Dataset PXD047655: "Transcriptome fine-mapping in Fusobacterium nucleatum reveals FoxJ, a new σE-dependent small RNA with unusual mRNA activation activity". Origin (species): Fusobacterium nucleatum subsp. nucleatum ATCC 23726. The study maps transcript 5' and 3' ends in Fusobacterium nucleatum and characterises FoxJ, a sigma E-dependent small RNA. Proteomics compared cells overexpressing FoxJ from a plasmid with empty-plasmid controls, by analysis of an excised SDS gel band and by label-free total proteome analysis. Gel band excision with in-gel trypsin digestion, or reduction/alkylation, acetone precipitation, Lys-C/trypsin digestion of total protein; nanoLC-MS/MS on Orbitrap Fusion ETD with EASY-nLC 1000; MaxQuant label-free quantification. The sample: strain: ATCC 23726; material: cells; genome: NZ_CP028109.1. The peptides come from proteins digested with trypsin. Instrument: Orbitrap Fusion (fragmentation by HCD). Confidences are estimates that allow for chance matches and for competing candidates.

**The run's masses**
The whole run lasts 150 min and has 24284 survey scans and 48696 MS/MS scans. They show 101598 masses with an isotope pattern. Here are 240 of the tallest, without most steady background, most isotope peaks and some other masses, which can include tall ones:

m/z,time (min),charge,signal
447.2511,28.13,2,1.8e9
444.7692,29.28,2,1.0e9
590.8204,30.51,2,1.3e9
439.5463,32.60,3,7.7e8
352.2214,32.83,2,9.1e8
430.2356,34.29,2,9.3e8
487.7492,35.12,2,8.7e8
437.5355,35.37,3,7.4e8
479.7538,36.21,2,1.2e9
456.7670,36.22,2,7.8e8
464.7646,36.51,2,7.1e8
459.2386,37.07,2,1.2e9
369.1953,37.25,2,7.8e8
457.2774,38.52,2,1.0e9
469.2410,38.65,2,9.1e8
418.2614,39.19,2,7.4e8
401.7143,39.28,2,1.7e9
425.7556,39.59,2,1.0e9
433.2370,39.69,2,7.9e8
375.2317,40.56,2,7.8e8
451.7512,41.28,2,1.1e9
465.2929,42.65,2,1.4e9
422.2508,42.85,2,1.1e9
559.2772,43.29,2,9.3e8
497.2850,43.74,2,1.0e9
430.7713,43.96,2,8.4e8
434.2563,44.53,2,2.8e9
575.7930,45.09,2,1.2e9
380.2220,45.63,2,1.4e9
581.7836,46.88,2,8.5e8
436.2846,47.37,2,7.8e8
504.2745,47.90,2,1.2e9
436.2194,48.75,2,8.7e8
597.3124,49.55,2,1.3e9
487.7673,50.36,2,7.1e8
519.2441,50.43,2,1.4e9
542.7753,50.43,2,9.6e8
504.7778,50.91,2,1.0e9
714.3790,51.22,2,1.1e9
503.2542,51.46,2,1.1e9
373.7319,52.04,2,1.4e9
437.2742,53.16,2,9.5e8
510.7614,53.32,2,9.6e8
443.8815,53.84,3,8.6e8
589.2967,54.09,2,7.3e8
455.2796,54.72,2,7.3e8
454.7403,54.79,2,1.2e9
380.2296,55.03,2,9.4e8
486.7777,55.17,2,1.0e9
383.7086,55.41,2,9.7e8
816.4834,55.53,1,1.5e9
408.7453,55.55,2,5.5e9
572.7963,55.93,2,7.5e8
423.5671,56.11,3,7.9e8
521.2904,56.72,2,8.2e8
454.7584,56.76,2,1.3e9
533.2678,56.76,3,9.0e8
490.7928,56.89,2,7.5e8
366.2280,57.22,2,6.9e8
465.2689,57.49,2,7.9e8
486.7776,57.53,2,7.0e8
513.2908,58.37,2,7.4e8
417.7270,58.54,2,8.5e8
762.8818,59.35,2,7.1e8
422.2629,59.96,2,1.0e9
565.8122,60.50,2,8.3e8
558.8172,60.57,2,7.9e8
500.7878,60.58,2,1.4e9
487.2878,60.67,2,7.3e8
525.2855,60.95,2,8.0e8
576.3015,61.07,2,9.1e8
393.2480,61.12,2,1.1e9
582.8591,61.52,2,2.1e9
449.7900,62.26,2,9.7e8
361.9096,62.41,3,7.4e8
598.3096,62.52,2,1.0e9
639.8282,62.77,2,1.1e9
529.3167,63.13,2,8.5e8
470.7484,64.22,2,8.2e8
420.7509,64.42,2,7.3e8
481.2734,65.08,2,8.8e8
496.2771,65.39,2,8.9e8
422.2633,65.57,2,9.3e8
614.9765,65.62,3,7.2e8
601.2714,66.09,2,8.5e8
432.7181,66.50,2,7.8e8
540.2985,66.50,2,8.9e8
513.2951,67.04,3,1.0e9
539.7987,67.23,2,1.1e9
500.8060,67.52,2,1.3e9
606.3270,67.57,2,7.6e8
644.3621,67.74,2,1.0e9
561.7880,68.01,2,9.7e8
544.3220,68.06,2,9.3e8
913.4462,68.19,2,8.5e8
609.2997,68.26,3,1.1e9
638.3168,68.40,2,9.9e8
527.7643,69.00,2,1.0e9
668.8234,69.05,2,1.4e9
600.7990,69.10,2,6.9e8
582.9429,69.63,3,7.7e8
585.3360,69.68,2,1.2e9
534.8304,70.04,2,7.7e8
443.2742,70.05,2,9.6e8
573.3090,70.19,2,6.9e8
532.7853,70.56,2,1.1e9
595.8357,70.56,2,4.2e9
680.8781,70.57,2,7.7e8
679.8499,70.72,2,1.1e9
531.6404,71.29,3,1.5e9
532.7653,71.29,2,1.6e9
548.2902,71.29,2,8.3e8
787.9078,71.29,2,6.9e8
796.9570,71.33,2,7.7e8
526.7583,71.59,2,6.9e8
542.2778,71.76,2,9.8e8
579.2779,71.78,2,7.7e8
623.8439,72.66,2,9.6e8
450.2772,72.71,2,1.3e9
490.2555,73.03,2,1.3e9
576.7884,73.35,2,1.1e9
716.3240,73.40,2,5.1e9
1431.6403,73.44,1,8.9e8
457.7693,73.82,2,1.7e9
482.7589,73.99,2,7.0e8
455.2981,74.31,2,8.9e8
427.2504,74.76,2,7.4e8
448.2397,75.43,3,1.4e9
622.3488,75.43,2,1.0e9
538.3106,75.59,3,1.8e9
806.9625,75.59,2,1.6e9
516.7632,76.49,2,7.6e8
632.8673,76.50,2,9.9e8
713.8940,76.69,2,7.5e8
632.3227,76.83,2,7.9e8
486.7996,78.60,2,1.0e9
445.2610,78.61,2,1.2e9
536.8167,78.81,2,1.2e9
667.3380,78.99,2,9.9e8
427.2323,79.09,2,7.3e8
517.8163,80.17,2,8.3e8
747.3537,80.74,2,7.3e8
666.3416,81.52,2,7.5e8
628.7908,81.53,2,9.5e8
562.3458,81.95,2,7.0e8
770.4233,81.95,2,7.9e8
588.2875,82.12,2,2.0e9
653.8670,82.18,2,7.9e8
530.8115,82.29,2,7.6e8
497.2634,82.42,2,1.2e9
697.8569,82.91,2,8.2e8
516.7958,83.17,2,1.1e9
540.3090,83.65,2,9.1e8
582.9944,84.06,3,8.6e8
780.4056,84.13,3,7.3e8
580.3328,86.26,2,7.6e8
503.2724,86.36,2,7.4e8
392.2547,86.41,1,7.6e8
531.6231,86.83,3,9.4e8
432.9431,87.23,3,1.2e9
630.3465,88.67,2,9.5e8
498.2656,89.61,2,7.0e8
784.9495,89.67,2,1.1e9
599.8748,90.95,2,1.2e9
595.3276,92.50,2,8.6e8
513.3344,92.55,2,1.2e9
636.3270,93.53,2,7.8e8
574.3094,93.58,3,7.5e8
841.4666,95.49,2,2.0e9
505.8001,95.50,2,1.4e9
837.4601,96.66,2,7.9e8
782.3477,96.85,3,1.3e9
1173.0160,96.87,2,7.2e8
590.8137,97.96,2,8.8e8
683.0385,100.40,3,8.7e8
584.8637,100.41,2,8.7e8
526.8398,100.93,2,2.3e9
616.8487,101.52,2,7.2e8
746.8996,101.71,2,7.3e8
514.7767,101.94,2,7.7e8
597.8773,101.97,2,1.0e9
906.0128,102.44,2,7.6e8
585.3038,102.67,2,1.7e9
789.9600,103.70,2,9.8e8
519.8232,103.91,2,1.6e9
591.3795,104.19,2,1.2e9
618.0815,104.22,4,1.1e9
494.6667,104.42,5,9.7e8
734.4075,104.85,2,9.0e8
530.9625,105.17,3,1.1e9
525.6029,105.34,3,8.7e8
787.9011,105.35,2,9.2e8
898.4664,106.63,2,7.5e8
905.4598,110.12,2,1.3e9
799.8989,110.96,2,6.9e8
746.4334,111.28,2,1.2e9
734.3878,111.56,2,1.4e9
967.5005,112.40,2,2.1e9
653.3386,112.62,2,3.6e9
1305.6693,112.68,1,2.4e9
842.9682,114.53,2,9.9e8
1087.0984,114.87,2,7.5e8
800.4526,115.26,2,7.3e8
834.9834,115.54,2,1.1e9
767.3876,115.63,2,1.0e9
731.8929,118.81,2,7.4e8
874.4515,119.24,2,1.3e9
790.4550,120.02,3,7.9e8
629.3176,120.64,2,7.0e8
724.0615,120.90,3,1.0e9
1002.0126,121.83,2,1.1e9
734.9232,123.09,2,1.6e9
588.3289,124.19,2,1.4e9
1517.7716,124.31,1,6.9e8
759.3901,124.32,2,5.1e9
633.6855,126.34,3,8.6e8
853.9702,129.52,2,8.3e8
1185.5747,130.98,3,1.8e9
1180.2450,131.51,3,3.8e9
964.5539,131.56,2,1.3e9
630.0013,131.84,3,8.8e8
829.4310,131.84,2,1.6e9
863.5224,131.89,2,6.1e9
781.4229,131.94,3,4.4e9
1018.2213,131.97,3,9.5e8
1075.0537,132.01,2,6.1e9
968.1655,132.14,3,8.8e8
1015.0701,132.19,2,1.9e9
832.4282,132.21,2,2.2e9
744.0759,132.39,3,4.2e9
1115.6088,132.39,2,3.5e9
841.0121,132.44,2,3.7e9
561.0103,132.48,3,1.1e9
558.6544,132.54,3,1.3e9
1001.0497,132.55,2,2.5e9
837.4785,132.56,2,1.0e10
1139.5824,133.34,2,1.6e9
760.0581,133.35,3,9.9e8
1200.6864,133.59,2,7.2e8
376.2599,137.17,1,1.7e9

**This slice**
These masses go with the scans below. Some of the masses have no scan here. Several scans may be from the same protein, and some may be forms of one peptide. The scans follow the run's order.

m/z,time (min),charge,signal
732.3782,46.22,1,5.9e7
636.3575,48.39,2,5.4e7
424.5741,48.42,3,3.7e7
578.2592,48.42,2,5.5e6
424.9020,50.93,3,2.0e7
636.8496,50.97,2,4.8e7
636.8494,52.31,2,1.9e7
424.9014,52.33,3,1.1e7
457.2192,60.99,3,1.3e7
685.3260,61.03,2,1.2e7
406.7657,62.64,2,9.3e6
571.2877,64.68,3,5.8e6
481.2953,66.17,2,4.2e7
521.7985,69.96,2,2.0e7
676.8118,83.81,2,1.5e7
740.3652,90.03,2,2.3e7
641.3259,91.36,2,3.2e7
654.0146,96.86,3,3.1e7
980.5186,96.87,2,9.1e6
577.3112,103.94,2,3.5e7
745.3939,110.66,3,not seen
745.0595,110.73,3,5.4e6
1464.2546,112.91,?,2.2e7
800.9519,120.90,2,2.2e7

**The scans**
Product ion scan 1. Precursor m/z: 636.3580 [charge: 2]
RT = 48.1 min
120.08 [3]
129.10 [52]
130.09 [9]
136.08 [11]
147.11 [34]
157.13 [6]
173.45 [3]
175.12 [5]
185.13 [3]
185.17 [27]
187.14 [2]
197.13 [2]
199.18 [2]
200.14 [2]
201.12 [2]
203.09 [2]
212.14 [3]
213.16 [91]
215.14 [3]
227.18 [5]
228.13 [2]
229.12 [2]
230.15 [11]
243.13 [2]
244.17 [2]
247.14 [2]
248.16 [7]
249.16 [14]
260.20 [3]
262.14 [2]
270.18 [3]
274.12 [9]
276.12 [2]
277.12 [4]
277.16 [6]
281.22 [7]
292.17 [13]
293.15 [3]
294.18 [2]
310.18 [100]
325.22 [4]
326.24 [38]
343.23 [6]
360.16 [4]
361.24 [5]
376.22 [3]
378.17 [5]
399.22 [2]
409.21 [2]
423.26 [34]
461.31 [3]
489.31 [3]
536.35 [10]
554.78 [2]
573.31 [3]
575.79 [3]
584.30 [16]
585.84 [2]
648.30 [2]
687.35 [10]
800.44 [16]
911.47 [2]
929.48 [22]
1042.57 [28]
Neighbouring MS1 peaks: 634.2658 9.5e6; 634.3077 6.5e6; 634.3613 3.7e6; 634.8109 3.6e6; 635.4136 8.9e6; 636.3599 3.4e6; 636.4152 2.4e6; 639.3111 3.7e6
Explained peaks: 175.12 [y1 +R] | 573.31 [y5] | 687.35 [y6 +N] | 800.44 [y7 +L] | 929.48 [y8 +E] | 1042.57 [y9 +L] | 585.84 [y10 2+ +K] | 230.15 [b2 +TK] | 343.23 [b3 +L] | 911.47 [y8-H2O] | 212.14 [b2-H2O] | 325.22 [b3-H2O]
Assignment: TKLELNNVNAR (0.99)
Protein: Lipoprotein (HMPREF0397_1998, D5RFL3)

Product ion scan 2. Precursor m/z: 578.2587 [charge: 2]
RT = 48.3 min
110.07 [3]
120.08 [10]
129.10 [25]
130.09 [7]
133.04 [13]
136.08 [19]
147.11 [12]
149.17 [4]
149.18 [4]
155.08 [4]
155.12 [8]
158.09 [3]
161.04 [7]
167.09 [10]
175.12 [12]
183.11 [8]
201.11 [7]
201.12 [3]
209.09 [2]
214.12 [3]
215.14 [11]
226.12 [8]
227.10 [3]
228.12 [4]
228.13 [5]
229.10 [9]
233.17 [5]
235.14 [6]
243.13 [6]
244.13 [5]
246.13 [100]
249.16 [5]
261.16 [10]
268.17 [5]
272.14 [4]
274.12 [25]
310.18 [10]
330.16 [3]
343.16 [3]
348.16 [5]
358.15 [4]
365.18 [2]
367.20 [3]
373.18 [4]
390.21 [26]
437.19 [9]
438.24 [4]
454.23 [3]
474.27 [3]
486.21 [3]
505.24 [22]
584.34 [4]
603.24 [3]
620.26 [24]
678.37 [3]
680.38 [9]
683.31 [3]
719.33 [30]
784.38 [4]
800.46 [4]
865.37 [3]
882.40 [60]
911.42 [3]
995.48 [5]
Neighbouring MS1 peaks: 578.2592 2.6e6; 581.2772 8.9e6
Explained peaks: 175.12 [y1 +R] | 390.21 [y3 +TN] | 505.24 [y4 +D] | 620.26 [y5 +D] | 719.33 [y6 +V] | 882.40 [y7 +Y] | 995.48 [y8 +L] | 274.12 [b2 +C[Carbamidomethyl]L] | 437.19 [b3 +Y] | 158.09 [y1-NH3] | 272.14 [y2-NH3] | 373.18 [y3-NH3] | 603.24 [y5-NH3] | 865.37 [y7-NH3] | 133.04 [a1] | 246.13 [a2] | 136.08 [imm. Y]
Assignment: C[Carbamidomethyl]LYVDDTNR (0.99)
Protein: UDP-2,4-diacetamido-2,4, 6-trideoxy-beta-L-altropyranose hydrolase (HMPREF0397_1944, D5RFF9)

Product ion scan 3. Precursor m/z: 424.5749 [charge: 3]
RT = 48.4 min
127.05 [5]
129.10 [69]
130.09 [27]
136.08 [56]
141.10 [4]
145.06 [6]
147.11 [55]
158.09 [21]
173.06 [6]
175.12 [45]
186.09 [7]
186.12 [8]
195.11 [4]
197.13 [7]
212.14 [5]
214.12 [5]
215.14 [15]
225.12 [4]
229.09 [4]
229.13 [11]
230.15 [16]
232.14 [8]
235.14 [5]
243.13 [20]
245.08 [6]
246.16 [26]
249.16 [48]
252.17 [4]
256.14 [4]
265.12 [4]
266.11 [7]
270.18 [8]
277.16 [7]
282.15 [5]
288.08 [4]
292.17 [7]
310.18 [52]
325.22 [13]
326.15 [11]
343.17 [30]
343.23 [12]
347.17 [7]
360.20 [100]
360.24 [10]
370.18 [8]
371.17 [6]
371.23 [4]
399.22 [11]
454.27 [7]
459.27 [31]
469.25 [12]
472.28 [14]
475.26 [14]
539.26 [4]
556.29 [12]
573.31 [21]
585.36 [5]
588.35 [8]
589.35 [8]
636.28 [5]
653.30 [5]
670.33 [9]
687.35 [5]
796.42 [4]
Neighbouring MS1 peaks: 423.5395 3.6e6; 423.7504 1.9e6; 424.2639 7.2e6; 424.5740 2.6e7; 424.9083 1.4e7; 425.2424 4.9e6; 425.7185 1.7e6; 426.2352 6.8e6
Same neutral mass as scan 1, in a different charge state and at about the same time. The peaks in common include that scan's b2, b3, y1, y5 and y6.
Explained peaks: 175.12 [y1 +R] | 246.16 [y2 +A] | 360.20 [y3 +N] | 459.27 [y4 +V] | 573.31 [y5 +N] | 687.35 [y6 +N] | 230.15 [b2 +TK] | 343.23 [b3 +L] | 472.28 [b4 +E] | 585.36 [b5 +L] | 158.09 [y1-NH3] | 229.13 [y2-NH3] | 343.17 [y3-NH3] | 556.29 [y5-NH3] | 670.33 [y6-NH3] | 212.14 [b2-H2O] | 325.22 [b3-H2O] | 454.27 [b4-H2O] | 796.42 [b7-NH3] | 371.23 [internal KLE]
Assignment: TKLELNNVNAR (0.99)
Protein: Lipoprotein (HMPREF0397_1998, D5RFL3)

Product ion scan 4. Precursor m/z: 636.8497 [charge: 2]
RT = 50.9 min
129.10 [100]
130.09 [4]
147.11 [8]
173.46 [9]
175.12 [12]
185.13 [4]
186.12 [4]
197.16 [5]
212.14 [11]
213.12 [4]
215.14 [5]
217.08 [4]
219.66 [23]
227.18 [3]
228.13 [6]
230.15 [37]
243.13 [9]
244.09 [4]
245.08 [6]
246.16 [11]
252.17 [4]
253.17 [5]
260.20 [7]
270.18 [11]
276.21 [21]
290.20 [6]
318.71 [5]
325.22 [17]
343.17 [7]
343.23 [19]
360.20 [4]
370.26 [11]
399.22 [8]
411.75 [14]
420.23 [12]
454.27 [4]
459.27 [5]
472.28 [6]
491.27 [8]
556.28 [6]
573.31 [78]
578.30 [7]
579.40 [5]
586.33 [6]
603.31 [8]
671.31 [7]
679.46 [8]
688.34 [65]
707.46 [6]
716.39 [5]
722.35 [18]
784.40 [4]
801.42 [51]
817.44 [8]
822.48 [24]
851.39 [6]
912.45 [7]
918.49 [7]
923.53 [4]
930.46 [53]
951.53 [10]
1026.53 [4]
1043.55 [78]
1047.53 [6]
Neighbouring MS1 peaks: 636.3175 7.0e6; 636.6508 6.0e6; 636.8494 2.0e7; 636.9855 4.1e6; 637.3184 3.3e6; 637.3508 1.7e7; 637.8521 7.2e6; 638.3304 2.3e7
Relative to scan 3, this peptide measures about 0.98 Da heavier. Shared peaks include that scan's b2, b3, b4, y1, y2, y3, y4 and y5. Shifted by that mass: scan 3's y6 to 688.34.
Explained peaks: 175.12 [y1 +R] | 246.16 [y2 +A] | 360.20 [y3 +N] | 459.27 [y4 +V] | 573.31 [y5 +N] | 688.34 [y6 +N[Deamidated]] | 801.42 [y7 +L] | 930.46 [y8 +E] | 1043.55 [y9 +L] | 586.33 [y10 2+ +K] | 230.15 [b2 +TK] | 343.23 [b3 +L] | 472.28 [b4 +E] | 343.17 [y3-NH3] | 556.28 [y5-NH3] | 671.31 [y6-NH3] | 784.40 [y7-NH3] | 912.45 [y8-H2O] | 1026.53 [y9-NH3] | 212.14 [b2-H2O] | 213.12 [b2-NH3] | 325.22 [b3-H2O] | 454.27 [b4-H2O] | 215.14 [internal LE-CO] | 243.13 [internal LE]
Assignment: TKLELN[Deamidated]NVNAR (0.98)
Protein: Lipoprotein (HMPREF0397_1998, D5RFL3)

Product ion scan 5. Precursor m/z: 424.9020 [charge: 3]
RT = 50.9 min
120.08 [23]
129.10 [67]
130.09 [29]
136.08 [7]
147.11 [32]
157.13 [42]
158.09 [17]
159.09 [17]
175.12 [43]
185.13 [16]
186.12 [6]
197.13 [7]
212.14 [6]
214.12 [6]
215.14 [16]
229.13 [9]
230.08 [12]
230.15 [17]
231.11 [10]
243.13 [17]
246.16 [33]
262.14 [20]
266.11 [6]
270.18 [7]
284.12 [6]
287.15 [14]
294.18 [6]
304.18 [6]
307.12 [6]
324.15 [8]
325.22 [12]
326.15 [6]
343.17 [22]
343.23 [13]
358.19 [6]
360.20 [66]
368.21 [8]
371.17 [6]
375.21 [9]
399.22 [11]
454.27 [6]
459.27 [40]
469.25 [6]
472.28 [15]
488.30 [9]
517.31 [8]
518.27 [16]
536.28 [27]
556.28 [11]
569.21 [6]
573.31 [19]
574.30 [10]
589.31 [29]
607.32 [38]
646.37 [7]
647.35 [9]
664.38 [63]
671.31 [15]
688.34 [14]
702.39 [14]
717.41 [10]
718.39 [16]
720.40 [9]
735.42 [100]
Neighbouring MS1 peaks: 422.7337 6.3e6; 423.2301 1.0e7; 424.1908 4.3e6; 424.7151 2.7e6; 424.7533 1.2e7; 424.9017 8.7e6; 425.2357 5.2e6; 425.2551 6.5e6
Same neutral mass as scan 4, at another charge and at about the same time. The peaks in common include scan 4's b3, b4, y1, y2, y3, y4, y5 and y6.
Explained peaks: 175.12 [y1 +R] | 246.16 [y2 +A] | 360.20 [y3 +N] | 459.27 [y4 +V] | 573.31 [y5 +N] | 688.34 [y6 +N[Deamidated]] | 230.15 [b2 +TK] | 343.23 [b3 +L] | 472.28 [b4 +E] | 158.09 [y1-NH3] | 229.13 [y2-NH3] | 343.17 [y3-NH3] | 556.28 [y5-NH3] | 671.31 [y6-NH3] | 212.14 [b2-H2O] | 325.22 [b3-H2O] | 454.27 [b4-H2O]
Assignment: TKLELN[Deamidated]NVNAR (0.70); or TKLELNN[Deamidated]VNAR (0.25)
The fragments leave the site open.
Protein: Lipoprotein (HMPREF0397_1998, D5RFL3)

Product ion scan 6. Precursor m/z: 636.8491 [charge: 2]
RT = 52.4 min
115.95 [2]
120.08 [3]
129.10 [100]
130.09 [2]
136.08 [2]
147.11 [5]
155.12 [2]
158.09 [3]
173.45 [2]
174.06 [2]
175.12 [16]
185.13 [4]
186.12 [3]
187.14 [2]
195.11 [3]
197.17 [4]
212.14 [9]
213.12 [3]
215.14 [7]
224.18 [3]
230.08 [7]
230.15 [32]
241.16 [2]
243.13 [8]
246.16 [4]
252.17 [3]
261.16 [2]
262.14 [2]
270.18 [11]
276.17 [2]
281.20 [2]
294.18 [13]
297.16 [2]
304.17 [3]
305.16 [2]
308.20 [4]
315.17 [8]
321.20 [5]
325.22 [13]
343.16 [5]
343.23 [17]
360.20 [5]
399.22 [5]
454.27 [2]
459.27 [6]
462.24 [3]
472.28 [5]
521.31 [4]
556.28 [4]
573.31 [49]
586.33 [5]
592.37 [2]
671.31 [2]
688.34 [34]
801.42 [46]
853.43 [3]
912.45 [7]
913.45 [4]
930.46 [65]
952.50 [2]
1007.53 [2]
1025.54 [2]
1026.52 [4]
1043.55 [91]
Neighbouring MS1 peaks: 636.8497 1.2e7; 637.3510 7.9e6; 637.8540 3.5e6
The same precursor as scan 4, but 2 min later. Shared peaks include scan 4's y3, y4, y5, y6, y7, y8, y9 and y10 2+.
Explained peaks: 175.12 [y1 +R] | 246.16 [y2 +A] | 360.20 [y3 +N] | 459.27 [y4 +V] | 573.31 [y5 +N] | 688.34 [y6 +N[Deamidated]] | 801.42 [y7 +L] | 930.46 [y8 +E] | 1043.55 [y9 +L] | 586.33 [y10 2+ +K] | 230.15 [b2 +TK] | 343.23 [b3 +L] | 472.28 [b4 +E] | 158.09 [y1-NH3] | 556.28 [y5-NH3] | 671.31 [y6-NH3] | 912.45 [y8-H2O] | 913.45 [y8-NH3] | 1025.54 [y9-H2O] | 1026.52 [y9-NH3] | 212.14 [b2-H2O] | 213.12 [b2-NH3] | 325.22 [b3-H2O] | 454.27 [b4-H2O] | 215.14 [internal LE-CO] | 230.08 [internal N[Deamidated]N] | 243.13 [internal LE] | 343.16 [internal LN[Deamidated]N]
Assignment: TKLELN[Deamidated]NVNAR (0.99)
Protein: Lipoprotein (HMPREF0397_1998, D5RFL3)

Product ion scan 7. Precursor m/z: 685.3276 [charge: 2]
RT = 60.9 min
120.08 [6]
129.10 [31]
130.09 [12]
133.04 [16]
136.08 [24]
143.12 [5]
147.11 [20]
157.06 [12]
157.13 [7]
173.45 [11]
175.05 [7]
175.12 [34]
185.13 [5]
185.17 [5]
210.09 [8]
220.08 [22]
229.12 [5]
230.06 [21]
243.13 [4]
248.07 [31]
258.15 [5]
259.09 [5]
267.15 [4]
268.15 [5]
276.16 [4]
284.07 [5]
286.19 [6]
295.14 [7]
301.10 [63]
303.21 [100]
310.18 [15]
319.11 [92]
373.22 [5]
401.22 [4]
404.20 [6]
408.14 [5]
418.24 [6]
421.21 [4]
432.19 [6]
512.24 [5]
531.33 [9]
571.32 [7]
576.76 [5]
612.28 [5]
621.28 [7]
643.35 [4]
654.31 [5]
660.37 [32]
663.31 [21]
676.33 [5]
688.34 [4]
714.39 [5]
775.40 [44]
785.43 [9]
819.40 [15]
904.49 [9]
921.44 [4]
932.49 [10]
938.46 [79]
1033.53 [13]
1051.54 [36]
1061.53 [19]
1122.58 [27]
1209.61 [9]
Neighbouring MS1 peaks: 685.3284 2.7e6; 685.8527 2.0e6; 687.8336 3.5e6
Explained peaks: 175.12 [y1 +R] | 303.21 [y2 +K] | 418.24 [y3 +D] | 531.33 [y4 +I] | 660.37 [y5 +E] | 775.40 [y6 +D] | 938.46 [y7 +Y] | 1051.54 [y8 +L] | 1122.58 [y9 +A] | 1209.61 [y10 +S] | 248.07 [b2 +C[Carbamidomethyl]S] | 319.11 [b3 +A] | 432.19 [b4 +L] | 286.19 [y2-NH3] | 401.22 [y3-NH3] | 921.44 [y7-NH3] | 1033.53 [y8-H2O] | 230.06 [b2-H2O] | 301.10 [b3-H2O] | 133.04 [a1] | 220.08 [a2] | 404.20 [a4] | 676.33 [precursor-H2O 2+] | 157.13 [internal AL-CO] | 185.13 [internal AL] | 229.12 [internal ID] | 243.13 [internal EI] | 408.14 [internal YDE] | 136.08 [imm. Y]
Assignment: C[Carbamidomethyl]SALYDEIDKR (0.99)
Protein: UDP-2,4-diacetamido-2,4, 6-trideoxy-beta-L-altropyranose hydrolase (HMPREF0397_1944, D5RFF9)

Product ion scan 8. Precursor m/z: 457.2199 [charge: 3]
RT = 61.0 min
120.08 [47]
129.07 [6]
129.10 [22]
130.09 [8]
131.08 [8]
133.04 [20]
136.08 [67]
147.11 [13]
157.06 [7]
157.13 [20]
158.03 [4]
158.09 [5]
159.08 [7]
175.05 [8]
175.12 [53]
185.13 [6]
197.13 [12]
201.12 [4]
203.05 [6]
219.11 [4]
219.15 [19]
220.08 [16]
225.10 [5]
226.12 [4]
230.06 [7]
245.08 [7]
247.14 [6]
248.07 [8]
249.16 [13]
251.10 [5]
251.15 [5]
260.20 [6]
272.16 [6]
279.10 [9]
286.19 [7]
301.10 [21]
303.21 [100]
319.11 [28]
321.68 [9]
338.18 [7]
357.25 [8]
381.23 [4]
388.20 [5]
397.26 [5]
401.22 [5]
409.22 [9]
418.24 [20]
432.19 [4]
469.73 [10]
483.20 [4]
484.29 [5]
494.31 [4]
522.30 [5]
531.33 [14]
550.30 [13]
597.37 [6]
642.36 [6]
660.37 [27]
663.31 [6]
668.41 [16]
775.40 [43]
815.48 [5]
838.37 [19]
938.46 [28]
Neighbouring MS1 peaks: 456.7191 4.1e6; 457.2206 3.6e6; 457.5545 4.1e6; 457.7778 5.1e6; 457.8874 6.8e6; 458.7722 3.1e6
The same neutral mass as scan 7, in a different charge state and at about the same time. The peaks in common include scan 7's b4, y1, y2, y3, y4, y5, y6 and y7.
Explained peaks: 175.12 [y1 +R] | 303.21 [y2 +K] | 418.24 [y3 +D] | 531.33 [y4 +I] | 660.37 [y5 +E] | 775.40 [y6 +D] | 388.20 [y6 2+] | 938.46 [y7 +Y] | 469.73 [y7 2+] | 248.07 [b2 +C[Carbamidomethyl]S] | 319.11 [b3 +A] | 432.19 [b4 +L] | 158.09 [y1-NH3] | 286.19 [y2-NH3] | 401.22 [y3-NH3] | 642.36 [y5-H2O] | 321.68 [y5-H2O 2+] | 230.06 [b2-H2O] | 301.10 [b3-H2O] | 133.04 [a1] | 220.08 [a2] | 131.08 [internal SA-CO] | 157.13 [internal AL-CO] | 159.08 [internal SA] | 185.13 [internal AL] | 245.08 [internal DE] | 251.10 [internal YD-CO] | 272.16 [internal SAL] | 279.10 [internal YD] | 136.08 [imm. Y]
Assignment: C[Carbamidomethyl]SALYDEIDKR (0.99)
Protein: UDP-2,4-diacetamido-2,4, 6-trideoxy-beta-L-altropyranose hydrolase (HMPREF0397_1944, D5RFF9)
Further peaks fit a co-eluting peptide: VFALSHIK [z=2] - 147.11 [y1] | 247.14 [b2] | 260.20 [y2] | 397.26 [y3] | 484.29 [y4] | 597.37 [y5] | 668.41 [y6] | 815.48 [y7]

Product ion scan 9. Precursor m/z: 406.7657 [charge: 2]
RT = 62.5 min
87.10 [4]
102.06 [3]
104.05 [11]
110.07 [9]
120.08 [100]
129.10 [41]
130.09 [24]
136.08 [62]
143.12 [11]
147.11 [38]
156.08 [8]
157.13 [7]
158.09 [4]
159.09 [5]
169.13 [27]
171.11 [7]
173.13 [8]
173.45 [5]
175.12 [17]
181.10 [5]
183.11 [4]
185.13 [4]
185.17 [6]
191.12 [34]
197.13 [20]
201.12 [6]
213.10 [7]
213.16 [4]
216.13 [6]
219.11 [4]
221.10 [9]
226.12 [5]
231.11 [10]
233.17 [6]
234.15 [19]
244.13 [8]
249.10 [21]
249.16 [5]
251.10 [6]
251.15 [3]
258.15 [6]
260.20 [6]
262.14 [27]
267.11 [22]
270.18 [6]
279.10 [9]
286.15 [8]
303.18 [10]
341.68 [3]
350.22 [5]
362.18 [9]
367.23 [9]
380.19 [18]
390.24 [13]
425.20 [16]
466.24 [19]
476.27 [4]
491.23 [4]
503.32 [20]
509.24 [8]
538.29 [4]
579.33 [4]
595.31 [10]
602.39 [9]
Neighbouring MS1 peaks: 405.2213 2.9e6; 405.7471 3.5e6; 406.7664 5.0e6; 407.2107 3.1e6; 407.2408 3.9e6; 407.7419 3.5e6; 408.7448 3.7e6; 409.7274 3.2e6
Explained peaks: 147.11 [y1 +K] | 234.15 [y2 +S] | 390.24 [y4 +GV] | 503.32 [y5 +I] | 602.39 [y6 +V] | 350.22 [y7 2+ +P] | 129.10 [y1-H2O] | 130.09 [y1-NH3] | 216.13 [y2-H2O]
Assignment: IPVIGVSK (0.99)
Protein: Putative NADH oxidase (HMPREF0397_0612, D5RBM7)

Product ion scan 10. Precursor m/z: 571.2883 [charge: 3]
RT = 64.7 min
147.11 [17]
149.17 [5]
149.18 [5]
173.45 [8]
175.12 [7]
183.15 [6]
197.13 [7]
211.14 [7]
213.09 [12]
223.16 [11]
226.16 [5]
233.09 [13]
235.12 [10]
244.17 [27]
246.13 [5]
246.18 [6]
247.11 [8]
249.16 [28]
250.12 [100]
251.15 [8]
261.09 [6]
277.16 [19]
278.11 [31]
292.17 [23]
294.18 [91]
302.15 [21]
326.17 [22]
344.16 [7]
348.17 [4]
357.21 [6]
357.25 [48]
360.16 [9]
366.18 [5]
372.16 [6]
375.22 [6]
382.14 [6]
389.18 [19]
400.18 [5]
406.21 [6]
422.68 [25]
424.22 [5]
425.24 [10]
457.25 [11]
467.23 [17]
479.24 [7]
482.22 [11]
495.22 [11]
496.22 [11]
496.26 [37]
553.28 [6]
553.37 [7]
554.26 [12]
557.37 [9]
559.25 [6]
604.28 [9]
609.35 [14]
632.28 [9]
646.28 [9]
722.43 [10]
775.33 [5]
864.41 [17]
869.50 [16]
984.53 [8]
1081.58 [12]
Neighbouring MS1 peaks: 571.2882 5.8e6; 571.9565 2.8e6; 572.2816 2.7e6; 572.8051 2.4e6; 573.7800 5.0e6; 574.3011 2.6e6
Explained peaks: no assignments
Assignment: no reliable match

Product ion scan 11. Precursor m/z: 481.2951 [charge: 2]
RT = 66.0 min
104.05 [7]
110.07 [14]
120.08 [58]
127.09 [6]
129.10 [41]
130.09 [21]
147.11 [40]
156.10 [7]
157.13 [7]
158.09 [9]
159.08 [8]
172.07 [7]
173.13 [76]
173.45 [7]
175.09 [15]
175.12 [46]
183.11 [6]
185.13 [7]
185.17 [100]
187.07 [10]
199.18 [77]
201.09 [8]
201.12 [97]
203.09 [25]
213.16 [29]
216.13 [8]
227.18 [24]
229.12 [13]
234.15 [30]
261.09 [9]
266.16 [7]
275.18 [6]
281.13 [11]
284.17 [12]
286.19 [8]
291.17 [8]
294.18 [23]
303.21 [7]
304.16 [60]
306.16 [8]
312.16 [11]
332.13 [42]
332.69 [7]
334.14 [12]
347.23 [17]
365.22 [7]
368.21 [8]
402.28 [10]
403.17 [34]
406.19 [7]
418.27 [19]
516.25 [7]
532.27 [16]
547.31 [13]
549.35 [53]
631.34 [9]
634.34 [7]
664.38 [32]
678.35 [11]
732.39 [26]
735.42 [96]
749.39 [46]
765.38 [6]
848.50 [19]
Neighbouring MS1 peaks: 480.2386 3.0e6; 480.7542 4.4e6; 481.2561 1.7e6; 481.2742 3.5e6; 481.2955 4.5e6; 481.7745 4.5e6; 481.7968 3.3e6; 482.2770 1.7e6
Explained peaks: 175.12 [y1 +R] | 303.21 [y2 +K] | 402.28 [y3 +V] | 549.35 [y4 +F] | 275.18 [y4 2+] | 664.38 [y5 +D] | 332.69 [y5 2+] | 735.42 [y6 +A] | 368.21 [y6 2+] | 848.50 [y7 +L] | 227.18 [b2 +LL] | 158.09 [y1-NH3] | 286.19 [y2-NH3] | 199.18 [a2] | 334.14 [internal ADF] | 120.08 [imm. F]
Assignment: LLADFVKR (0.99)
Protein: Lipoprotein (HMPREF0397_1998, D5RFL3)
Further peaks fit a co-eluting peptide: IVAMEALSK [z=2] - 147.11 [y1] | 213.16 [b2] | 234.15 [y2] | 347.23 [y3] | 418.27 [y4] | 547.31 [y5] | 678.35 [y6] | 749.39 [y7]

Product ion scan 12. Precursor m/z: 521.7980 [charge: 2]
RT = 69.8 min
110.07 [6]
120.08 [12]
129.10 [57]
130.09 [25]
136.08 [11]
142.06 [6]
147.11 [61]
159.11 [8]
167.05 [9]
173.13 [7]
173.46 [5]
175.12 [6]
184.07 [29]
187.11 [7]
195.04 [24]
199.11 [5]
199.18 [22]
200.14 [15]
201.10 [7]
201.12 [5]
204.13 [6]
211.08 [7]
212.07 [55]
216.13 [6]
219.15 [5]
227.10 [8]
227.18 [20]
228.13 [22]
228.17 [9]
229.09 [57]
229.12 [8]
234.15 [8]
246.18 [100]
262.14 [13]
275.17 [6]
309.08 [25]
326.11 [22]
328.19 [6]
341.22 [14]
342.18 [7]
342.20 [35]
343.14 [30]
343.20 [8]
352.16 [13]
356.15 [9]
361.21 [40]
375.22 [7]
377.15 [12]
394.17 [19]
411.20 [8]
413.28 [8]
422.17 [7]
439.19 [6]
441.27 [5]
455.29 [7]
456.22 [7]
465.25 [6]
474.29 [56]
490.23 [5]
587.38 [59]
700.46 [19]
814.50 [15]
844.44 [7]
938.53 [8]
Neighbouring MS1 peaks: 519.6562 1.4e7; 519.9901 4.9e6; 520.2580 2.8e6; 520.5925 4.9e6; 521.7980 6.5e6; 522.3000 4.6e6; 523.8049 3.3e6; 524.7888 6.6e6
Explained peaks: 147.11 [y1 +K] | 246.18 [y2 +V] | 361.21 [y3 +D] | 474.29 [y4 +L] | 587.38 [y5 +I] | 700.46 [y6 +I] | 814.50 [y7 +N] | 229.09 [b2 +NN] | 343.14 [b3 +N] | 456.22 [b4 +I] | 129.10 [y1-H2O] | 130.09 [y1-NH3] | 228.17 [y2-H2O] | 343.20 [y3-H2O] | 211.08 [b2-H2O] | 212.07 [b2-NH3] | 326.11 [b3-NH3] | 439.19 [b4-NH3] | 201.10 [a2] | 199.18 [internal II-CO] | 200.14 [internal NI-CO] | 201.12 [internal LD-CO] | 227.18 [internal II] | 228.13 [internal NI] | 229.12 [internal LD] | 328.19 [internal LDV] | 341.22 [internal NII] | 342.18 [internal NNI] | 342.20 [internal ILD] | 441.27 [internal ILDV] | 455.29 [internal IILD]
Assignment: NNNIILDVK (0.99)
Protein: UDP-2,4-diacetamido-2,4, 6-trideoxy-beta-L-altropyranose hydrolase (HMPREF0397_1944, D5RFF9)

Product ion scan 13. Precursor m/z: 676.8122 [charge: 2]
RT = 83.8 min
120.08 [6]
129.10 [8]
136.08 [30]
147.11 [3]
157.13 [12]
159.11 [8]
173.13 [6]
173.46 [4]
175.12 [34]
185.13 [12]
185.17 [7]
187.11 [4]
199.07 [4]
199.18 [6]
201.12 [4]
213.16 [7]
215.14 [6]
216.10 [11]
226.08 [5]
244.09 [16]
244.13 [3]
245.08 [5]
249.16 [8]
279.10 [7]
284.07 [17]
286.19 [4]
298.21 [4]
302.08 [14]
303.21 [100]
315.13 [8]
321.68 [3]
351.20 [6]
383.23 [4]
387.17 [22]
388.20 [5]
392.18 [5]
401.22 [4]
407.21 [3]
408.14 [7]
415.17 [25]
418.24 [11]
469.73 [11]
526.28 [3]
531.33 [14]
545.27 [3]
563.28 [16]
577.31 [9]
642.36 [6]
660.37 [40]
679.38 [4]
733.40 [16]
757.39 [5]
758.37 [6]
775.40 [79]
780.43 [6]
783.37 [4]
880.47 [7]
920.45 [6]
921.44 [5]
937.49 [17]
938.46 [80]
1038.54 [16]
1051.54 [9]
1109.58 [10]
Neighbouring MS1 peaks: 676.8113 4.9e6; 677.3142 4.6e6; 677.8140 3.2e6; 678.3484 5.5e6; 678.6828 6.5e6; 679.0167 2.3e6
Compared with scan 8, this peptide measures about 17.03 Da lighter. Recurring here: scan 8's y2, y3, y4, y5, y6, y6 2+, y7 and y7 2+. Shifted by that mass: scan 8's b3 to 302.08, b4 to 415.17.
Explained peaks: 175.12 [y1 +R] | 303.21 [y2 +K] | 418.24 [y3 +D] | 531.33 [y4 +I] | 660.37 [y5 +E] | 775.40 [y6 +D] | 388.20 [y6 2+] | 938.46 [y7 +Y] | 469.73 [y7 2+] | 1051.54 [y8 +L] | 526.28 [y8 2+] | 302.08 [b3 +C[Pyro-carbamidomethyl]SA] | 415.17 [b4 +L] | 286.19 [y2-NH3] | 401.22 [y3-NH3] | 642.36 [y5-H2O] | 321.68 [y5-H2O 2+] | 757.39 [y6-H2O] | 758.37 [y6-NH3] | 920.45 [y7-H2O] | 921.44 [y7-NH3] | 284.07 [b3-H2O] | 387.17 [a4] | 157.13 [internal AL-CO] | 185.13 [internal AL] | 244.13 [internal DK] | 245.08 [internal DE] | 279.10 [internal YD] | 392.18 [internal LYD] | 408.14 [internal YDE] | 136.08 [imm. Y]
Assignment: C[Pyro-carbamidomethyl]SALYDEIDKR (0.70)
Protein: UDP-2,4-diacetamido-2,4, 6-trideoxy-beta-L-altropyranose hydrolase (HMPREF0397_1944, D5RFF9), if the peptide is right

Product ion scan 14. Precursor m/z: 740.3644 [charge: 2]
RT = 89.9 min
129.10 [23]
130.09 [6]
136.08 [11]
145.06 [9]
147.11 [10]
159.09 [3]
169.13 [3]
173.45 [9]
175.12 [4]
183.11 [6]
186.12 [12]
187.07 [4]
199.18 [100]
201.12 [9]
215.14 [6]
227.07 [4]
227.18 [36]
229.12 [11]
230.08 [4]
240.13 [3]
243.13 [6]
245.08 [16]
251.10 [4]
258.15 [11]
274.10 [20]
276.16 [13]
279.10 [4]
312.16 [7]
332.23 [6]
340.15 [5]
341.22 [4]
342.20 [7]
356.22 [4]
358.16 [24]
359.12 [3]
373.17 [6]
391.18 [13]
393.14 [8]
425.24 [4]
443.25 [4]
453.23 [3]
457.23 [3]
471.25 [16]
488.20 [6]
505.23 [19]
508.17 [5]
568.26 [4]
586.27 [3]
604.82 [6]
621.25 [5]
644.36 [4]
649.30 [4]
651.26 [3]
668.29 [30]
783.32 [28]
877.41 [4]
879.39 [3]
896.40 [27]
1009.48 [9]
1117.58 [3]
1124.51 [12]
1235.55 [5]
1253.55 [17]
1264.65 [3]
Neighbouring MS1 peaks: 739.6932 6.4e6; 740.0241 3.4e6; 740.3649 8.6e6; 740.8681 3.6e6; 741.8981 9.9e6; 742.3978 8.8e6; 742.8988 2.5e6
Explained peaks: 147.11 [y1 +K] | 276.16 [y2 +E] | 391.18 [y3 +D] | 505.23 [y4 +N] | 668.29 [y5 +Y] | 783.32 [y6 +D] | 896.40 [y7 +L] | 1009.48 [y8 +I] | 1124.51 [y9 +D] | 1253.55 [y10 +E] | 227.18 [b2 +LI] | 356.22 [b3 +E] | 471.25 [b4 +D] | 129.10 [y1-H2O] | 130.09 [y1-NH3] | 258.15 [y2-H2O] | 373.17 [y3-H2O] | 488.20 [y4-NH3] | 651.26 [y5-NH3] | 1235.55 [y10-H2O] | 453.23 [b4-H2O] | 199.18 [a2] | 443.25 [a4] | 201.12 [internal DI-CO] | 215.14 [internal IE-CO] | 227.07 [internal ED-H2O] | 229.12 [internal DI] | 230.08 [internal ND] | 243.13 [internal IE] | 245.08 [internal ED] | 251.10 [internal DY-CO] | 279.10 [internal DY] | 340.15 [internal IED-H2O] | 342.20 [internal DIL] | 358.16 [internal IED] | 359.12 [internal NDE] | 393.14 [internal DYN] | 457.23 [internal DILD] | 508.17 [internal DYND] | 136.08 [imm. Y]
Assignment: LIEDILDYNDEK (0.99)
Protein: UDP-2,4-diacetamido-2,4, 6-trideoxy-beta-L-altropyranose hydrolase (HMPREF0397_1944, D5RFF9)

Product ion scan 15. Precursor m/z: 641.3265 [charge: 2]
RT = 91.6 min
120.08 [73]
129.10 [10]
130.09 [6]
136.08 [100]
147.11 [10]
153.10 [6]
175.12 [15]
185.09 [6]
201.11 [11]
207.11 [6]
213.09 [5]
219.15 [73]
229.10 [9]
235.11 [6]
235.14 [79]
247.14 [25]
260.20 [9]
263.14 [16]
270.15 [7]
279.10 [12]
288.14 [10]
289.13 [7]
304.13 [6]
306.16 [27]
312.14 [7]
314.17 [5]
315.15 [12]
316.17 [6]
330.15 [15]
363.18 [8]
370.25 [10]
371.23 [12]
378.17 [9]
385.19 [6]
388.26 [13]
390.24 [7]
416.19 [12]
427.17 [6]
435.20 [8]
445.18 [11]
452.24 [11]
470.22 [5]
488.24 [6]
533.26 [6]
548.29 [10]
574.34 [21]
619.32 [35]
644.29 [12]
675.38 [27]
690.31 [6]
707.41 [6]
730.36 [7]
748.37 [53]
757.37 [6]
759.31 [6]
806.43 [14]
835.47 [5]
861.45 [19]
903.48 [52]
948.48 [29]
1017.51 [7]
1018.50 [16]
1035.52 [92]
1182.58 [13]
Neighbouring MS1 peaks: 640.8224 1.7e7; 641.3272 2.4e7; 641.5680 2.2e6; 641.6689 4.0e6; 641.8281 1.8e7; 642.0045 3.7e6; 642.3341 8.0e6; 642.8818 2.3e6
Explained peaks: 175.12 [y1 +R] | 306.16 [y2 +M] | 435.20 [y3 +E] | 548.29 [y4 +L] | 619.32 [y5 +A] | 748.37 [y6 +E] | 861.45 [y7 +I] | 948.48 [y8 +S] | 1035.52 [y9 +S] | 1182.58 [y10 +F] | 247.14 [b2 +VF] | 289.13 [y2-NH3] | 730.36 [y6-H2O] | 1017.51 [y9-H2O] | 316.17 [b3-H2O] | 219.15 [a2] | 207.11 [internal FS-CO] | 235.11 [internal FS] | 314.17 [internal IEA] | 120.08 [imm. F]
Assignment: VFSSIEALEMR (0.99)
Protein: UDP-2,4-diacetamido-2,4, 6-trideoxy-beta-L-altropyranose hydrolase (HMPREF0397_1944, D5RFF9)
Further peaks fit a co-eluting peptide: VYDPMTWQLK [z=2] - 147.11 [y1] | 260.20 [y2] | 263.14 [b2] | 378.17 [b3] | 388.26 [y3] | 574.34 [y4] | 675.38 [y5] | 806.43 [y6] | 903.48 [y7] | 1018.50 [y8]

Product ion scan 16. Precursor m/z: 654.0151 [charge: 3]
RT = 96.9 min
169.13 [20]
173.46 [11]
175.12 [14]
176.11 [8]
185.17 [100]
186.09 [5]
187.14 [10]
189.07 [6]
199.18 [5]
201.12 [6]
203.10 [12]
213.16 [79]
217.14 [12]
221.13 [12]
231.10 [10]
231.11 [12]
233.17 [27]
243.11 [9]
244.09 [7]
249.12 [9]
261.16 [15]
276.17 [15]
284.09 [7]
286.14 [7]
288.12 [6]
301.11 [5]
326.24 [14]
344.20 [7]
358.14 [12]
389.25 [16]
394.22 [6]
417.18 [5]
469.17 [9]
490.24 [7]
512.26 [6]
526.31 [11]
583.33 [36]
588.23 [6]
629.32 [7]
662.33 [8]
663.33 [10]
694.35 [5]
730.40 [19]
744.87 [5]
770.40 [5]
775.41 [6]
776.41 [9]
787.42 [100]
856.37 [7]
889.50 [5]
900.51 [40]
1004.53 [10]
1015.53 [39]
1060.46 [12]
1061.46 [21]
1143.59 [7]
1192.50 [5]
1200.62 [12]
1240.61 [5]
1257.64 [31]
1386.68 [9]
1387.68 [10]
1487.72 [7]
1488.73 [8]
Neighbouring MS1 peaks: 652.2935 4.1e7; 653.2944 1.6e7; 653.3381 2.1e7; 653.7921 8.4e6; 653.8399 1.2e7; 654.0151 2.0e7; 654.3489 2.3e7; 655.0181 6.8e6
Explained peaks: 175.12 [y1 +R] | 276.17 [y2 +T] | 389.25 [y3 +L] | 526.31 [y4 +H] | 583.33 [y5 +G] | 730.40 [y6 +F] | 787.42 [y7 +G] | 394.22 [y7 2+] | 900.51 [y8 +I] | 1015.53 [y9 +D] | 1143.59 [y10 +Q] | 1200.62 [y11 +G] | 1257.64 [y12 +G] | 629.32 [y12 2+] | 1386.68 [y13 +E] | 1487.72 [y14 +T] | 213.16 [b2 +VI] | 326.24 [b3 +I] | 770.40 [y7-NH3] | 1240.61 [y12-NH3] | 185.17 [a2] | 186.09 [internal GQ] | 203.10 [internal TE-CO] | 221.13 [internal FT-CO] | 231.10 [internal TE] | 231.11 [internal FT-H2O] | 233.17 [internal IF-CO] | 243.11 [internal GGQ] | 244.09 [internal QD] | 249.12 [internal FT] | 261.16 [internal IF] | 286.14 [internal DIG] | 288.12 [internal TEG] | 301.11 [internal GQD] | 358.14 [internal GGQD] | 1387.68 [y13 iso1] | 1488.73 [y14 iso1]
Assignment: VIIFTEGGQDIGFGHLTR (0.99)
Protein: UDP-2,4-diacetamido-2,4, 6-trideoxy-beta-L-altropyranose hydrolase (HMPREF0397_1944, D5RFF9)

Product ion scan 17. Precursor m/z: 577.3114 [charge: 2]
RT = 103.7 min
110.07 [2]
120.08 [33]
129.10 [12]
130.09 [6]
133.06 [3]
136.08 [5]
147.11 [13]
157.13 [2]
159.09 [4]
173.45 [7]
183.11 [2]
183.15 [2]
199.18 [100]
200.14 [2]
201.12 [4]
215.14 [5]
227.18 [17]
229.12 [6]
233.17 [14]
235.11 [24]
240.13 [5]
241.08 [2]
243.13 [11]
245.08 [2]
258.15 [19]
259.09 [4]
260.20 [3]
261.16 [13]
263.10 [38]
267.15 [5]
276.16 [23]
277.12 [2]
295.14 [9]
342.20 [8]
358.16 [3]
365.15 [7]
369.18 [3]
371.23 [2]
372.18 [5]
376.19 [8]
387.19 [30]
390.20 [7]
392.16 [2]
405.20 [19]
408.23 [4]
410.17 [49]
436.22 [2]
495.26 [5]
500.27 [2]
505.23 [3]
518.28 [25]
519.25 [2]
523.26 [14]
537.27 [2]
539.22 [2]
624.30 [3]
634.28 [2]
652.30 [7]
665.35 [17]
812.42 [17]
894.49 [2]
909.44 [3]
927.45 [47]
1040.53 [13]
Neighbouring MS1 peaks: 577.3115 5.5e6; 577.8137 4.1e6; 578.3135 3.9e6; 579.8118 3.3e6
Explained peaks: 147.11 [y1 +K] | 276.16 [y2 +E] | 405.20 [y3 +E] | 518.28 [y4 +L] | 665.35 [y5 +F] | 812.42 [y6 +F] | 927.45 [y7 +D] | 1040.53 [y8 +I] | 227.18 [b2 +II] | 342.20 [b3 +D] | 129.10 [y1-H2O] | 130.09 [y1-NH3] | 258.15 [y2-H2O] | 387.19 [y3-H2O] | 909.44 [y7-H2O] | 199.18 [a2] | 201.12 [internal ID-CO] | 215.14 [internal LE-CO] | 229.12 [internal ID] | 233.17 [internal FL-CO] | 235.11 [internal DF-CO] | 241.08 [internal EE-H2O] | 243.13 [internal LE] | 259.09 [internal EE] | 261.16 [internal FL] | 263.10 [internal DF] | 267.15 [internal FF-CO] | 295.14 [internal FF] | 372.18 [internal LEE] | 376.19 [internal IDF] | 390.20 [internal FLE] | 408.23 [internal FFL] | 410.17 [internal DFF] | 519.25 [internal FLEE] | 523.26 [internal IDFF] | 537.27 [internal FFLE] | 120.08 [imm. F]
Assignment: IIDFFLEEK (0.99)
Protein: UDP-2,4-diacetamido-2,4, 6-trideoxy-beta-L-altropyranose hydrolase (HMPREF0397_1944, D5RFF9)

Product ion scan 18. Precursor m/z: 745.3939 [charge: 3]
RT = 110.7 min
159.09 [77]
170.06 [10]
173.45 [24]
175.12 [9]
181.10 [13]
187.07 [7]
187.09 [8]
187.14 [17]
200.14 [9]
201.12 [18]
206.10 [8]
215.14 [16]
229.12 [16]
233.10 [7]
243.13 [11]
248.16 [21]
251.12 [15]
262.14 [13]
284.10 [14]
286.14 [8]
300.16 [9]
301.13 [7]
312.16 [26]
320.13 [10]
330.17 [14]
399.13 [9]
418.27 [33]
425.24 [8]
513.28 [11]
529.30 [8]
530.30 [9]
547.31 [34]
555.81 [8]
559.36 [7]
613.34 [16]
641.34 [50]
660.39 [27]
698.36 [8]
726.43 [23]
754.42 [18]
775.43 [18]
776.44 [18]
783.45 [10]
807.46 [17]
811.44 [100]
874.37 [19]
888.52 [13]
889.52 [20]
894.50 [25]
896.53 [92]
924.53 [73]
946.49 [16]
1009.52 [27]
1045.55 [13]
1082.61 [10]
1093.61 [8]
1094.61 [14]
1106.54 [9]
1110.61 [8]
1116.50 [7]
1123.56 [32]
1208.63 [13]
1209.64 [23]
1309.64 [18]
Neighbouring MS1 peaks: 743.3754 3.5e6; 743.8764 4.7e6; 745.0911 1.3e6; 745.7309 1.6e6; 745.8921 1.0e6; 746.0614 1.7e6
Explained peaks: 248.16 [y2 +TK] | 418.27 [y4 +GL] | 547.31 [y5 +E] | 660.39 [y6 +I] | 807.46 [y7 +F] | 894.50 [y8 +S] | 1009.52 [y9 +D] | 1123.56 [y10 +N] | 1309.64 [y11 +W] | 513.28 [b4] | 641.34 [b5 +Q] | 754.42 [b6 +I] | 811.44 [b7 +G] | 924.53 [b8 +I] | 1110.61 [b9 +W] | 555.81 [b9 2+] | 201.12 [y4-NH3 2+] | 529.30 [y5-H2O] | 1106.54 [y10-NH3] | 613.34 [a5] | 726.43 [a6] | 783.45 [a7] | 896.53 [a8] | 1082.61 [a9] | 187.07 [internal EG] | 187.14 [internal LT-CO] | 215.14 [internal LT] | 243.13 [internal IE] | 300.16 [internal IEG] | 301.13 [internal WN] | 159.09 [imm. W] | 530.30 [y5-H2O iso1]
Assignment: LRENQIGIWNDSFIEGLTK isolated at M+1 (0.99)
Protein: Putative NADH oxidase (HMPREF0397_0612, D5RBM7)

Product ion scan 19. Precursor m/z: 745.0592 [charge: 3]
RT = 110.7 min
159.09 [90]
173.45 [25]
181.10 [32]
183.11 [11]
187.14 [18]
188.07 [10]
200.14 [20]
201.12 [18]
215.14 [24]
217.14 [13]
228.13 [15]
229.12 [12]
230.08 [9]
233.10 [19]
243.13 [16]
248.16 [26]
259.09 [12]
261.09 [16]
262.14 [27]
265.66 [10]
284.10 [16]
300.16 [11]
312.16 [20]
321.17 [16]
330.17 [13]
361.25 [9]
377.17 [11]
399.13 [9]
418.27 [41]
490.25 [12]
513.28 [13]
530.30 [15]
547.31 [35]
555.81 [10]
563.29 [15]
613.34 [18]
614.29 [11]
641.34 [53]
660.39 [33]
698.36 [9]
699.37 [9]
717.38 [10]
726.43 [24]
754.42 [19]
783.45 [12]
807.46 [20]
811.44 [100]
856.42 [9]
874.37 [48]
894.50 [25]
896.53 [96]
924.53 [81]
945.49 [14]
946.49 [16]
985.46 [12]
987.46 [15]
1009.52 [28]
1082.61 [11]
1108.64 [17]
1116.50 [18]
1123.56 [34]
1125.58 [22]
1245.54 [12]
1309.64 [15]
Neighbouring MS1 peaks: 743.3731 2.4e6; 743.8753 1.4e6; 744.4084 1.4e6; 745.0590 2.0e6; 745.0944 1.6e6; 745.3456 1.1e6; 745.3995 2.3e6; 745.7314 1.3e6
Explained peaks: 248.16 [y2 +TK] | 361.25 [y3 +L] | 418.27 [y4 +G] | 547.31 [y5 +E] | 660.39 [y6 +I] | 807.46 [y7 +F] | 894.50 [y8 +S] | 1009.52 [y9 +D] | 1123.56 [y10 +N] | 1309.64 [y11 +W] | 513.28 [b4] | 641.34 [b5 +Q] | 321.17 [b5 2+] | 754.42 [b6 +I] | 811.44 [b7 +G] | 924.53 [b8 +I] | 555.81 [b9 2+ +W] | 201.12 [y4-NH3 2+] | 613.34 [a5] | 726.43 [a6] | 783.45 [a7] | 896.53 [a8] | 187.14 [internal LT-CO] | 215.14 [internal LT] | 230.08 [internal ND] | 243.13 [internal IE] | 300.16 [internal IEG] | 159.09 [imm. W]
Assignment: LRENQIGIWNDSFIEGLTK (0.99)
Protein: Putative NADH oxidase (HMPREF0397_0612, D5RBM7)

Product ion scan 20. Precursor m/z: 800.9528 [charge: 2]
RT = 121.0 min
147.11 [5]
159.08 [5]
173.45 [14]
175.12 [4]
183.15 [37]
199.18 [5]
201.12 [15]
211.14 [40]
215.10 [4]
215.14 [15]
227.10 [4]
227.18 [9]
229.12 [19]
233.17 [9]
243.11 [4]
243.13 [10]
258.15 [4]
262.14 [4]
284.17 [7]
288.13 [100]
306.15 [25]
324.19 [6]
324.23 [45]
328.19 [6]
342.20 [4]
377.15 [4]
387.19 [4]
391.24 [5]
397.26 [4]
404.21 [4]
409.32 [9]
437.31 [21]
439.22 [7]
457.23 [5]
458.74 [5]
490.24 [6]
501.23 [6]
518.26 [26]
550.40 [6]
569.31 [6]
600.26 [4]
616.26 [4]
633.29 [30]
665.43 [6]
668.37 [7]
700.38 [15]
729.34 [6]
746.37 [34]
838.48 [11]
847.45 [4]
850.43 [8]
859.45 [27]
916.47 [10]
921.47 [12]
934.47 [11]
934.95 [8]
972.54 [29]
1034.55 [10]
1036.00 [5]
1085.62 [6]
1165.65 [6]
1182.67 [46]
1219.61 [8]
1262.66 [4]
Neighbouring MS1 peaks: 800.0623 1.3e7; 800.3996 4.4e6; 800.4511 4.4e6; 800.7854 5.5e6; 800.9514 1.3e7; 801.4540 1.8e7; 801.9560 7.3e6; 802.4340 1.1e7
Explained peaks: 147.11 [y1 +K] | 404.21 [y3 +QE] | 518.26 [y4 +N] | 633.29 [y5 +D] | 746.37 [y6 +I] | 859.45 [y7 +I] | 972.54 [y8 +L] | 1085.62 [y9 +I] | 1182.67 [y10 +P] | 159.08 [b2 +AS] | 306.15 [b3 +F] | 258.15 [y2-H2O] | 387.19 [y3-NH3] | 501.23 [y4-NH3] | 616.26 [y5-NH3] | 729.34 [y6-NH3] | 1165.65 [y10-NH3] | 288.13 [b3-H2O] | 183.15 [internal LP-CO] | 199.18 [internal IL-CO] | 201.12 [internal ID-CO] | 211.14 [internal LP] | 227.18 [internal IL] | 229.12 [internal ID] | 243.11 [internal NQ] | 324.23 [internal LPI] | 342.20 [internal IID] | 437.31 [internal LPIL] | 550.40 [internal PILII] | 665.43 [internal PILIID]
Assignment: ASFLPILIIDNQEK (0.99)
Protein: UDP-2,4-diacetamido-2,4, 6-trideoxy-beta-L-altropyranose hydrolase (HMPREF0397_1944, D5RFF9)

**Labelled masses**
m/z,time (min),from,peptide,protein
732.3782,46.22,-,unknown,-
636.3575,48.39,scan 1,TKLELNNVNAR,Lipoprotein (D5RFL3)
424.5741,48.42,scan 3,TKLELNNVNAR,Lipoprotein (D5RFL3)
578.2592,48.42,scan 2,C[Carbamidomethyl]LYVDDTNR,"UDP-2,4-diacetamido-2,4, 6-trideoxy-beta-L-altropyranose hydrolase (D5RFF9)"
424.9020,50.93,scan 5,TKLELN[Deamidated]NVNAR (site uncertain),Lipoprotein (D5RFL3)
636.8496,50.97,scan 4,TKLELN[Deamidated]NVNAR,Lipoprotein (D5RFL3)
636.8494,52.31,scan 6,TKLELN[Deamidated]NVNAR,Lipoprotein (D5RFL3)
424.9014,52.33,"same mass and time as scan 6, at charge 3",TKLELN[Deamidated]NVNAR,Lipoprotein (D5RFL3)
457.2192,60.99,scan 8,C[Carbamidomethyl]SALYDEIDKR,"UDP-2,4-diacetamido-2,4, 6-trideoxy-beta-L-altropyranose hydrolase (D5RFF9)"
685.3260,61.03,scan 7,C[Carbamidomethyl]SALYDEIDKR,"UDP-2,4-diacetamido-2,4, 6-trideoxy-beta-L-altropyranose hydrolase (D5RFF9)"
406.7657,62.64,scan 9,IPVIGVSK,Putative NADH oxidase (D5RBM7)
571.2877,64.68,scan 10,unknown,-
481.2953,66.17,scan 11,LLADFVKR,Lipoprotein (D5RFL3)
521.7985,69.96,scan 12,NNNIILDVK,"UDP-2,4-diacetamido-2,4, 6-trideoxy-beta-L-altropyranose hydrolase (D5RFF9)"
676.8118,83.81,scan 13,C[Pyro-carbamidomethyl]SALYDEIDKR (uncertain),"UDP-2,4-diacetamido-2,4, 6-trideoxy-beta-L-altropyranose hydrolase (D5RFF9), if the peptide is right"
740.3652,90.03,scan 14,LIEDILDYNDEK,"UDP-2,4-diacetamido-2,4, 6-trideoxy-beta-L-altropyranose hydrolase (D5RFF9)"
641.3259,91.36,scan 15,VFSSIEALEMR,"UDP-2,4-diacetamido-2,4, 6-trideoxy-beta-L-altropyranose hydrolase (D5RFF9)"
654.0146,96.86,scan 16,VIIFTEGGQDIGFGHLTR,"UDP-2,4-diacetamido-2,4, 6-trideoxy-beta-L-altropyranose hydrolase (D5RFF9)"
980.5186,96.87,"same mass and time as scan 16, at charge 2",VIIFTEGGQDIGFGHLTR,"UDP-2,4-diacetamido-2,4, 6-trideoxy-beta-L-altropyranose hydrolase (D5RFF9)"
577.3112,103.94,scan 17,IIDFFLEEK,"UDP-2,4-diacetamido-2,4, 6-trideoxy-beta-L-altropyranose hydrolase (D5RFF9)"
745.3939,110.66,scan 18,LRENQIGIWNDSFIEGLTK isolated at M+1,Putative NADH oxidase (D5RBM7)
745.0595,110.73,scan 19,LRENQIGIWNDSFIEGLTK,Putative NADH oxidase (D5RBM7)
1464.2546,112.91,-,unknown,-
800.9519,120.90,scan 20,ASFLPILIIDNQEK,"UDP-2,4-diacetamido-2,4, 6-trideoxy-beta-L-altropyranose hydrolase (D5RFF9)"

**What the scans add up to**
- Scans 1, 3, 4, 5, 6 and 11: 2 peptides of Lipoprotein (HMPREF0397_1998, D5RFL3). These scans cover residues 182-189 and 220-230 of its 248 residues.
- Scans 2, 7, 8, 12, 14, 15, 16, 17 and 20: 8 peptides of UDP-2,4-diacetamido-2,4, 6-trideoxy-beta-L-altropyranose hydrolase (HMPREF0397_1944, D5RFF9). These scans cover residues 6-34, 99-107, 209-219, 244-257, 267-278, 294-302 and 307-315 of its 315 residues. Scan 13 may belong here too.
- Scans 9, 18 and 19: 2 peptides of Putative NADH oxidase (HMPREF0397_0612, D5RBM7). These scans cover residues 70-88 and 263-270 of its 314 residues.